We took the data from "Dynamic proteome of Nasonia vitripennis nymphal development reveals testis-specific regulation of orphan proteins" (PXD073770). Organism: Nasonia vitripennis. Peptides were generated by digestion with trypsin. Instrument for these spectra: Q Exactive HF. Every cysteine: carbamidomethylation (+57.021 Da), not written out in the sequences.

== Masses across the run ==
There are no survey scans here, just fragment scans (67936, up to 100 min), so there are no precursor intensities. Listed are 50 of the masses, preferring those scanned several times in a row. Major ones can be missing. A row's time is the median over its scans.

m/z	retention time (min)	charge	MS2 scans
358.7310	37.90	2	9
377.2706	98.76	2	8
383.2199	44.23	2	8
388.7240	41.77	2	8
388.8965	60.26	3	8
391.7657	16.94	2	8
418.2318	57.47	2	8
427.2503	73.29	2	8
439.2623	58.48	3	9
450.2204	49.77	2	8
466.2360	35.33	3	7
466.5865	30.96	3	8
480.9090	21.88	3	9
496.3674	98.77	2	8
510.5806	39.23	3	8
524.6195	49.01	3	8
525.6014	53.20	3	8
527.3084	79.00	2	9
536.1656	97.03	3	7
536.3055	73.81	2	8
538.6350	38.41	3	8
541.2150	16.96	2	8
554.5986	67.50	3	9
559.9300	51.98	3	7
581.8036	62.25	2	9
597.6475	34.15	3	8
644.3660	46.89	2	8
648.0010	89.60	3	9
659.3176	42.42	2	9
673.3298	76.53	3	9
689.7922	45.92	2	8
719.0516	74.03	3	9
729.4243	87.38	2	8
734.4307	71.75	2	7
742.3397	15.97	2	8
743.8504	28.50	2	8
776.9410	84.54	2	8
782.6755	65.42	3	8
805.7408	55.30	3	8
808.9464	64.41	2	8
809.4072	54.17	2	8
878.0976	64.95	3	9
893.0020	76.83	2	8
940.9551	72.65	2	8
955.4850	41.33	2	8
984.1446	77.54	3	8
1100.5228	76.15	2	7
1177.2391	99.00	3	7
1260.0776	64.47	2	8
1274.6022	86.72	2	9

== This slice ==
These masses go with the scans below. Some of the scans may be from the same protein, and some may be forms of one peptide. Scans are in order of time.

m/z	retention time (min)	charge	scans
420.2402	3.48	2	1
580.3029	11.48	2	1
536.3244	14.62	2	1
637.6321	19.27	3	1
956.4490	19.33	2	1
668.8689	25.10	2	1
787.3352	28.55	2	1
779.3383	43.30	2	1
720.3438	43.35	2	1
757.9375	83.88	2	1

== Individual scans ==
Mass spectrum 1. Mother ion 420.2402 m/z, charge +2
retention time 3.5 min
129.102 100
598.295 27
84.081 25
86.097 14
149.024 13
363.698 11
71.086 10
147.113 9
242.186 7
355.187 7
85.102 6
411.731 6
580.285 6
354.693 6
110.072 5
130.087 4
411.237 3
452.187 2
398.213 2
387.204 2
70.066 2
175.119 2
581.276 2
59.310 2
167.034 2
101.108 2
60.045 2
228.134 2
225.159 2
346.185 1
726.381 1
Hits:
#1 LKAENHK | 70%
Source protein: Uncharacterized protein (A0A7M7Q0J5), if the peptide is right
Assigned peaks: 84.081 immonium K-NH3, 86.097 immonium L/I, 101.108 immonium K, 110.072 immonium H, 129.102 y1-H2O, 130.087 y1-NH3, 147.113 y1, 225.159 b2-NH3, 242.186 b2, 354.693 y6-H2O^2, 355.187 y6-NH3^2, 363.698 y6^2, 398.213 y3, 411.237 p-H2O^2, 411.731 p-NH3^2, 452.187 internal AENH, 580.285 y5-H2O, 581.276 y5-NH3, 598.295 y5, 726.381 y6

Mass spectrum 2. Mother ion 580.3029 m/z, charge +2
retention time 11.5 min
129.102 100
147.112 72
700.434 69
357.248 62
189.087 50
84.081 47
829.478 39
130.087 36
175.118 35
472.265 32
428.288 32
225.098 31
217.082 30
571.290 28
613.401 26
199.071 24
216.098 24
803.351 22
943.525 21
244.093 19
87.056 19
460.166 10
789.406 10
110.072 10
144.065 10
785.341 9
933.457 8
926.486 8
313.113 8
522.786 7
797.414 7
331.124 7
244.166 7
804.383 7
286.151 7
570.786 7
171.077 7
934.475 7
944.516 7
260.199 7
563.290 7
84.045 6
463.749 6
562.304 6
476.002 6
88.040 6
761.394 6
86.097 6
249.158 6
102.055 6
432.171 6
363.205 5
Hits:
#1 DTNESGKAPIK | 99%
Source protein: RUN and FYVE domain-containing protein 2 (A0A7M7LQS8)
Assigned peaks: 84.045 immonium E-H2O, 84.081 immonium K-NH3, 86.097 immonium L/I, 87.056 immonium N, 88.040 a1, 102.055 immonium E, 129.102 y1-H2O, 130.087 y1-NH3, 147.112 y1, 189.087 a2, 199.071 b2-H2O, 216.098 internal TN, 217.082 b2, 244.093 internal NE, 260.199 y2, 313.113 b3-H2O, 331.124 b3, 357.248 y3, 428.288 y4, 432.171 a4, 460.166 b4, 463.749 y9-NH3^2, 472.265 y9^2, 522.786 y10^2, 571.290 p-H2O^2, 613.401 y6, 700.434 y7, 785.341 b8-H2O, 803.351 b8, 829.478 y8, 926.486 y9-NH3, 943.525 y9

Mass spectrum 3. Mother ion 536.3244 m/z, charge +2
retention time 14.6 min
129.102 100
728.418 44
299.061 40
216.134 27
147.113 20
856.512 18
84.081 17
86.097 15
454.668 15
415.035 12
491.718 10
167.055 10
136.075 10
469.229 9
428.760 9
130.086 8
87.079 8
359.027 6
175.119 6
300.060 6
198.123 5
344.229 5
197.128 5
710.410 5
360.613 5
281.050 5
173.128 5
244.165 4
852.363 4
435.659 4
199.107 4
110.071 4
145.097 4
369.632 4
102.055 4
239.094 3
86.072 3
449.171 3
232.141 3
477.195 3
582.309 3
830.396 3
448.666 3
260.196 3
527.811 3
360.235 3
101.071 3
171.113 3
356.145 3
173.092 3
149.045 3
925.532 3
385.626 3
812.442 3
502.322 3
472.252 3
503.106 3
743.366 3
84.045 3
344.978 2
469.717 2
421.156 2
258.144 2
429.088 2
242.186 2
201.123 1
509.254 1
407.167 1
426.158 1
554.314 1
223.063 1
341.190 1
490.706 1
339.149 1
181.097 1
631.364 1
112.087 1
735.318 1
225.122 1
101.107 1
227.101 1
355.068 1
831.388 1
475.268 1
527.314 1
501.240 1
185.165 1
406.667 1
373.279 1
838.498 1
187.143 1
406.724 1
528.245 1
Hits:
#1 SKKPEELIK | 99%
Source protein: Uncharacterized protein (A0A7M7Q0J5)
Assigned peaks: 84.045 immonium E-H2O, 84.081 immonium K-NH3, 86.097 immonium L/I, 101.107 immonium K, 102.055 immonium E, 129.102 y1-H2O, 130.086 y1-NH3, 147.113 y1, 198.123 b2-H2O, 199.107 b2-NH3, 216.134 b2, 242.186 y2-H2O, 260.196 y2, 344.229 b3, 356.145 internal PEE, 373.279 y3, 406.724 b7^2, 428.760 y7^2, 469.229 internal PEEL, 502.322 y4, 527.314 p-H2O^2, 527.811 p-NH3^2, 582.309 internal PEELI, 631.364 y5, 710.410 y6-H2O, 728.418 y6, 812.442 b7, 838.498 y7-H2O, 856.512 y7, 925.532 b8

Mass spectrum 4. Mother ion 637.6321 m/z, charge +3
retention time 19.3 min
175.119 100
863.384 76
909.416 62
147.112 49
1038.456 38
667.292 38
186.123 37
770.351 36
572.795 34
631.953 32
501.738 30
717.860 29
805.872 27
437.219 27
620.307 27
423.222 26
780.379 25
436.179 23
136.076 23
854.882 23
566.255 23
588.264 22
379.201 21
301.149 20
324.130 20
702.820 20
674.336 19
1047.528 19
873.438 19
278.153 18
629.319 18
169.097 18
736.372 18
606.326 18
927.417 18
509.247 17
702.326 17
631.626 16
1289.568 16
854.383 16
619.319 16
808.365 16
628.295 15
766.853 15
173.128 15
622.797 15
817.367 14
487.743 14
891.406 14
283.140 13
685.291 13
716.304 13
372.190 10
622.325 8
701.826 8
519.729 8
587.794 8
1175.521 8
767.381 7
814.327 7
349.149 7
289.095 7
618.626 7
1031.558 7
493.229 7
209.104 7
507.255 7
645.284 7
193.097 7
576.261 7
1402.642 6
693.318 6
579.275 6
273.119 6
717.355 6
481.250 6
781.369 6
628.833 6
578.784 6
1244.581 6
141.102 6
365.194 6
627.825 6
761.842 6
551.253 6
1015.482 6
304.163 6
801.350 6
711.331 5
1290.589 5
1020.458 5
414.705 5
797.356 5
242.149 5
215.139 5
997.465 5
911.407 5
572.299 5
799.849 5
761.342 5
Hits:
#1 GKDAHLNHEELCQTMK | 99%
Source protein: Uncharacterized protein (A0A7M7Q0J5)
Assigned peaks: 147.112 y1, 169.097 b2-NH3, 186.123 b2, 209.104 internal AH, 278.153 y2, 283.140 b3-H2O, 289.095 internal CQ, 301.149 b3, 324.130 internal DAH, 365.194 internal HLN, 372.190 b4, 379.201 y3, 437.219 b8^2, 481.250 a5, 493.229 b9-NH3^2, 501.738 b9^2, 507.255 y4, 509.247 b5, 519.729 y8^2, 566.255 b10^2, 588.264 y9^2, 618.626 y15^3, 622.325 b6, 622.797 b11^2, 631.626 p-H2O^3, 631.953 p-NH3^3, 645.284 y10^2, 667.292 y5, 693.318 y11-NH3^2, 701.826 y11^2, 702.820 b12^2, 736.372 b7, 761.342 y12-H2O^2, 761.842 y12-NH3^2, 766.853 b13^2, 770.351 y12^2, 780.379 y6, 797.356 y13-NH3^2, 805.872 y13^2, 808.365 b14-H2O^2, 817.367 b14^2, 854.383 y14-H2O^2, 854.882 y14-NH3^2, 863.384 y14^2, 873.438 b8, 891.406 y7-H2O, 909.416 y7, 927.417 y15^2, 1020.458 y8-H2O, 1038.456 y8, 1175.521 y9, 1244.581 b11, 1289.568 y10, 1402.642 y11

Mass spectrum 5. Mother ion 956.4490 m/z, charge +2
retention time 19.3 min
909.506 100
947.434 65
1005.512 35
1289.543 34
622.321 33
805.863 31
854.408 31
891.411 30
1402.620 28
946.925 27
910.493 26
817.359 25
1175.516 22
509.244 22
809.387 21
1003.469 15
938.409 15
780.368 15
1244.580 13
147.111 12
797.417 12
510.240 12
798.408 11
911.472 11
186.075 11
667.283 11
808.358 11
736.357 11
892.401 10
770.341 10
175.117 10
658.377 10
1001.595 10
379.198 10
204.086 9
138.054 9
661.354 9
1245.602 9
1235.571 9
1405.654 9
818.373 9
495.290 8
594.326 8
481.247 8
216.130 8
Hits:
#1 GKDAHLNHEELCQTMK selected as M+1 | 99%
Source protein: Uncharacterized protein (A0A7M7Q0J5)
Assigned peaks: 147.111 y1, 379.198 y3, 481.247 a5, 509.244 b5, 594.326 a6, 622.321 b6, 667.283 y5, 736.357 b7, 770.341 y12^2, 780.368 y6, 805.863 y13^2, 808.358 b14-H2O^2, 817.359 b14^2, 891.411 y7-H2O, 946.925 p-H2O^2, 947.434 p-NH3^2, 1175.516 y9, 1244.580 b11, 1289.543 y10, 1402.620 y11

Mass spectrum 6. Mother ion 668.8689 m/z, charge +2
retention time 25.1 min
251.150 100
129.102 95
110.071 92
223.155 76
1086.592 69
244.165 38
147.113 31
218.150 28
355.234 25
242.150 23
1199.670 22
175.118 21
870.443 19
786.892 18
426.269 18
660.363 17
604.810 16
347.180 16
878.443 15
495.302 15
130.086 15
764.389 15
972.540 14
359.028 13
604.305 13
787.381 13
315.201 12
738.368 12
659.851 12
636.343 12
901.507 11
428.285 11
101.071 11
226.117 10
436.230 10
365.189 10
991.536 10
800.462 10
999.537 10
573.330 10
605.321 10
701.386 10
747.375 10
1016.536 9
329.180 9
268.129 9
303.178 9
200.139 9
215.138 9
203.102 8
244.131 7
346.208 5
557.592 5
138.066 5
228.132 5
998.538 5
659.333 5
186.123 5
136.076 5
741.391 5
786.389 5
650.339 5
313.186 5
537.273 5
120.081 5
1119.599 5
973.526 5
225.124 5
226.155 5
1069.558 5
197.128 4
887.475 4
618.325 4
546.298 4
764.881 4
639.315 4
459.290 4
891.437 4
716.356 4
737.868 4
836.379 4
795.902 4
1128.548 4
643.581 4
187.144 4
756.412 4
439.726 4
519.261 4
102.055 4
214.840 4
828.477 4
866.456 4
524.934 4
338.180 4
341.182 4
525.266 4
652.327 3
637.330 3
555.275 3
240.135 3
Hits:
#1 HLNATVQNLQAK | 99%
Source protein: RUN and FYVE domain-containing protein 2 (A0A7M7LQS8)
Assigned peaks: 101.071 immonium Q, 110.071 immonium H, 129.102 y1-H2O, 130.086 y1-NH3, 147.113 y1, 200.139 y2-H2O, 218.150 y2, 223.155 a2, 228.132 internal LN, 242.150 internal LQ, 251.150 b2, 313.186 internal LQA, 329.180 y3-NH3, 346.208 y3, 347.180 b3-H2O, 365.189 b3, 436.230 b4, 439.726 b8^2, 459.290 y4, 519.261 b5-H2O, 537.273 b5, 573.330 y5, 618.325 b6-H2O, 636.343 b6, 660.363 p-NH3^2, 701.386 y6, 747.375 b7-NH3, 800.462 y7, 878.443 b8, 901.507 y8, 972.540 y9, 973.526 b9-H2O, 991.536 b9, 1069.558 y10-NH3, 1086.592 y10, 1119.599 b10, 1199.670 y11

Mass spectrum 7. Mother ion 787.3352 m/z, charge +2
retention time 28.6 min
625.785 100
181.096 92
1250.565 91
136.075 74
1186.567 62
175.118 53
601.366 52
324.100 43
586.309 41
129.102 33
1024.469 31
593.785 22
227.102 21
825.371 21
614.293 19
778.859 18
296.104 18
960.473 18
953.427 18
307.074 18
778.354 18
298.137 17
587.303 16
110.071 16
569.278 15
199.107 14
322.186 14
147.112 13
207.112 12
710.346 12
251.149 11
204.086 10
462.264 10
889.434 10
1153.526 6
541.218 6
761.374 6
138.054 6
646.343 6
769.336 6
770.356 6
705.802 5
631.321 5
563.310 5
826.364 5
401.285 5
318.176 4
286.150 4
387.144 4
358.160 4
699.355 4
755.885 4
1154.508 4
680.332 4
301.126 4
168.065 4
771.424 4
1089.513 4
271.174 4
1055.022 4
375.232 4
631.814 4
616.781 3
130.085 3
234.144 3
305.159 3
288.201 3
Hits:
#1 YCPEAQDM[Oxidation]TSSIR | 99%
Source protein: RUN and FYVE domain-containing protein 2 (A0A7M7LQS8)
Assigned peaks: 136.075 immonium Y, 175.118 y1, 199.107 internal PE-CO, 227.102 internal PE, 271.174 y2-NH3, 288.201 y2, 296.104 a2, 298.137 internal PEA, 324.100 b2, 375.232 y3, 462.264 y4, 563.310 y5, 593.785 y11-CH4SO^2, 616.781 y11-H2O^2, 625.785 y11^2, 705.802 y12^2, 710.346 y6, 761.374 y7-CH4SO, 825.371 y7, 889.434 y8-CH4SO, 953.427 y8, 960.473 y9-CH4SO, 1024.469 y9, 1089.513 y10-CH4SO, 1186.567 y11-CH4SO, 1250.565 y11

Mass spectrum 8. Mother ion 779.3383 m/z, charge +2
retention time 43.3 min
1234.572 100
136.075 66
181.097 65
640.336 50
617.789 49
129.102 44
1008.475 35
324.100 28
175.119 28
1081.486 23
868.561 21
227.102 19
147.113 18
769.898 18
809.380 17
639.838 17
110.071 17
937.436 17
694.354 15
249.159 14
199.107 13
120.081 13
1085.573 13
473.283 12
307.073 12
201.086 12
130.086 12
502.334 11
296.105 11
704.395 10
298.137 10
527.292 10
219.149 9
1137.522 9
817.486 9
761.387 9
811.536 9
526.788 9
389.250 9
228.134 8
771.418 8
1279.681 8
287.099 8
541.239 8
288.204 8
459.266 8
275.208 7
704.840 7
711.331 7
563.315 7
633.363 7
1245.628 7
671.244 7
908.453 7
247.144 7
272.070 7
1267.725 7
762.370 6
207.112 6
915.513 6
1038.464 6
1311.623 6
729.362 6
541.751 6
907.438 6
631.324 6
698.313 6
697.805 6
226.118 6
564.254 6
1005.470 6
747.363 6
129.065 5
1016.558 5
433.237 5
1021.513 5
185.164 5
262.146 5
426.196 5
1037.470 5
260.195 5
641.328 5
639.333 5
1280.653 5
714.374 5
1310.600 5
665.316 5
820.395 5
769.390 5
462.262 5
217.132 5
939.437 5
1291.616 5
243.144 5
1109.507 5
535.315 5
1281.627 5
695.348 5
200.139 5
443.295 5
Against scan 7, the neutral mass is about 15.99 Da lighter. Recurring here: scan 7's b2, y1, y2, y4 and y5. Shifted by that mass: that scan's y6 to 694.354, y7 to 809.380, y8 to 937.436, y9 to 1008.475, y11 to 1234.572.
Hits:
#1 YCPEAQDMTSSIR | 99%
Source protein: RUN and FYVE domain-containing protein 2 (A0A7M7LQS8)
Assigned peaks: 136.075 immonium Y, 175.119 y1, 288.204 y2, 296.105 a2, 298.137 internal PEA, 324.100 b2, 426.196 internal PEAQ, 462.262 y4, 563.315 y5, 617.789 y11^2, 694.354 y6, 697.805 y12^2, 698.313 y12^2+i, 809.380 y7, 937.436 y8, 1008.475 y9, 1137.522 y10, 1234.572 y11

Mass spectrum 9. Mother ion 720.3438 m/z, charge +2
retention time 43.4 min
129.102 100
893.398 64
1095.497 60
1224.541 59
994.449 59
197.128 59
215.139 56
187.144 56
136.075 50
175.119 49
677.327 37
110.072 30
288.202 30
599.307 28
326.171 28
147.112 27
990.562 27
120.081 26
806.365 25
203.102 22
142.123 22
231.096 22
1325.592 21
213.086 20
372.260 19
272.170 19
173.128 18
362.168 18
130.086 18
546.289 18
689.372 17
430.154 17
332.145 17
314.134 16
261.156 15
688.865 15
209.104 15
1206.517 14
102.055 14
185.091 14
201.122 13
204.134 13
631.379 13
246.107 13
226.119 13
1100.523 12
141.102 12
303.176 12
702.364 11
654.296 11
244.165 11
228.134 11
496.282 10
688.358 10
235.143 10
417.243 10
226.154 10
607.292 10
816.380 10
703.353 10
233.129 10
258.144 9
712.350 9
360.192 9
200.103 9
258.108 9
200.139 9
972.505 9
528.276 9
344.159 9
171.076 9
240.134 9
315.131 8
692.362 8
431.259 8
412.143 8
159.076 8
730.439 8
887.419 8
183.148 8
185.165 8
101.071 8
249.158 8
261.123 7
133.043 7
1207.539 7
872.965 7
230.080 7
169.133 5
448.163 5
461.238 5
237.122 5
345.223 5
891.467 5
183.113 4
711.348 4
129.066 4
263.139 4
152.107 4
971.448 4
Hits:
#1 ITETTSEMEELR selected as M+1 | 99%
Source protein: RUN and FYVE domain-containing protein 2 (A0A7M7LQS8)
Assigned peaks: 102.055 immonium E, 175.119 y1, 187.144 a2, 197.128 b2-H2O, 215.139 b2, 288.202 y2, 314.134 internal TET-H2O, 326.171 b3-H2O, 332.145 internal TET, 417.243 y3, 528.276 y4-H2O, 546.289 y4, 654.296 y11-H2O^2, 677.327 y5, 806.365 y6, 893.398 b8, 994.449 y8, 1095.497 y9, 1206.517 y10-H2O, 1224.541 y10, 1325.592 y11

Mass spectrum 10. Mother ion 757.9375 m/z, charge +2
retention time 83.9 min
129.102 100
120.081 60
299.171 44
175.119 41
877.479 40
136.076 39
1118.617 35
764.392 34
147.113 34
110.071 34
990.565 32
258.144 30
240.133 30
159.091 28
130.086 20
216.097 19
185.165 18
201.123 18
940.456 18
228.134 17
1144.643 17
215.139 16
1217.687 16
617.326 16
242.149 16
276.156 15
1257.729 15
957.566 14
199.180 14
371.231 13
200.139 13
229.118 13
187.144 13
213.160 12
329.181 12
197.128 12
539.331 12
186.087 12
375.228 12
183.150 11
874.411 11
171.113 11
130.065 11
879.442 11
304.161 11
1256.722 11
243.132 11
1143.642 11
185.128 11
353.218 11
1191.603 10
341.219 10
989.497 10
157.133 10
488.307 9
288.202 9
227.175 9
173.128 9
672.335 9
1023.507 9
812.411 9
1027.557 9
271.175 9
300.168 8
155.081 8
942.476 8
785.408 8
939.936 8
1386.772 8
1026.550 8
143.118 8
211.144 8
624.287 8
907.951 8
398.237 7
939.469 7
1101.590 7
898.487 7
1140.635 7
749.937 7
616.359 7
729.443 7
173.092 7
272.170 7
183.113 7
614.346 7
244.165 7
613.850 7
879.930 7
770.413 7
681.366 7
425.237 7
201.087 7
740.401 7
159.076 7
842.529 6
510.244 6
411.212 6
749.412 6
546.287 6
Hits:
#1 KELWDILQLVEK selected as M+1 | 99%
Source protein: RUN and FYVE domain-containing protein 2 (A0A7M7LQS8)
Assigned peaks: 129.102 y1-H2O, 130.086 y1-NH3, 147.113 y1, 159.091 immonium W, 240.133 b2-H2O, 258.144 b2, 276.156 y2, 353.218 b3-H2O, 371.231 b3, 375.228 y3, 488.307 y4, 616.359 y5, 672.335 b5, 729.443 y6, 785.408 b6, 842.529 y7, 898.487 b7, 957.566 y8, 1026.550 b8, 1027.557 b8+i, 1143.642 y9, 1144.643 y9+i, 1256.722 y10, 1257.729 y10+i

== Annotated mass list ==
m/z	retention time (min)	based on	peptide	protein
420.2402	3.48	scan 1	LKAENHK (uncertain)	Uncharacterized protein (A0A7M7Q0J5), if the peptide is right
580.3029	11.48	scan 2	DTNESGKAPIK	RUN and FYVE domain-containing protein 2 (A0A7M7LQS8)
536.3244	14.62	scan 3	SKKPEELIK	Uncharacterized protein (A0A7M7Q0J5)
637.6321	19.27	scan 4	GKDAHLNHEELCQTMK	Uncharacterized protein (A0A7M7Q0J5)
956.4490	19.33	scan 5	GKDAHLNHEELCQTMK selected as M+1	Uncharacterized protein (A0A7M7Q0J5)
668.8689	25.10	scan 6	HLNATVQNLQAK	RUN and FYVE domain-containing protein 2 (A0A7M7LQS8)
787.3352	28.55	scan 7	YCPEAQDM[Oxidation]TSSIR	RUN and FYVE domain-containing protein 2 (A0A7M7LQS8)
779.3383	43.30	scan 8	YCPEAQDMTSSIR	RUN and FYVE domain-containing protein 2 (A0A7M7LQS8)
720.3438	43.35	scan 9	ITETTSEMEELR selected as M+1	RUN and FYVE domain-containing protein 2 (A0A7M7LQS8)
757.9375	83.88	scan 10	KELWDILQLVEK selected as M+1	RUN and FYVE domain-containing protein 2 (A0A7M7LQS8)

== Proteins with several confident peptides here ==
- Scans 2, 6, 7, 8, 9 and 10: 5 peptides of RUN and FYVE domain-containing protein 2 (A0A7M7LQS8). These scans cover residues 175-199, 327-338 and 380-402 of its 712 residues.
- Scans 3, 4 and 5: 2 peptides of Uncharacterized protein (A0A7M7Q0J5). These scans cover residues 39-47 and 64-79 of its 378 residues. Scan 1 may belong here too.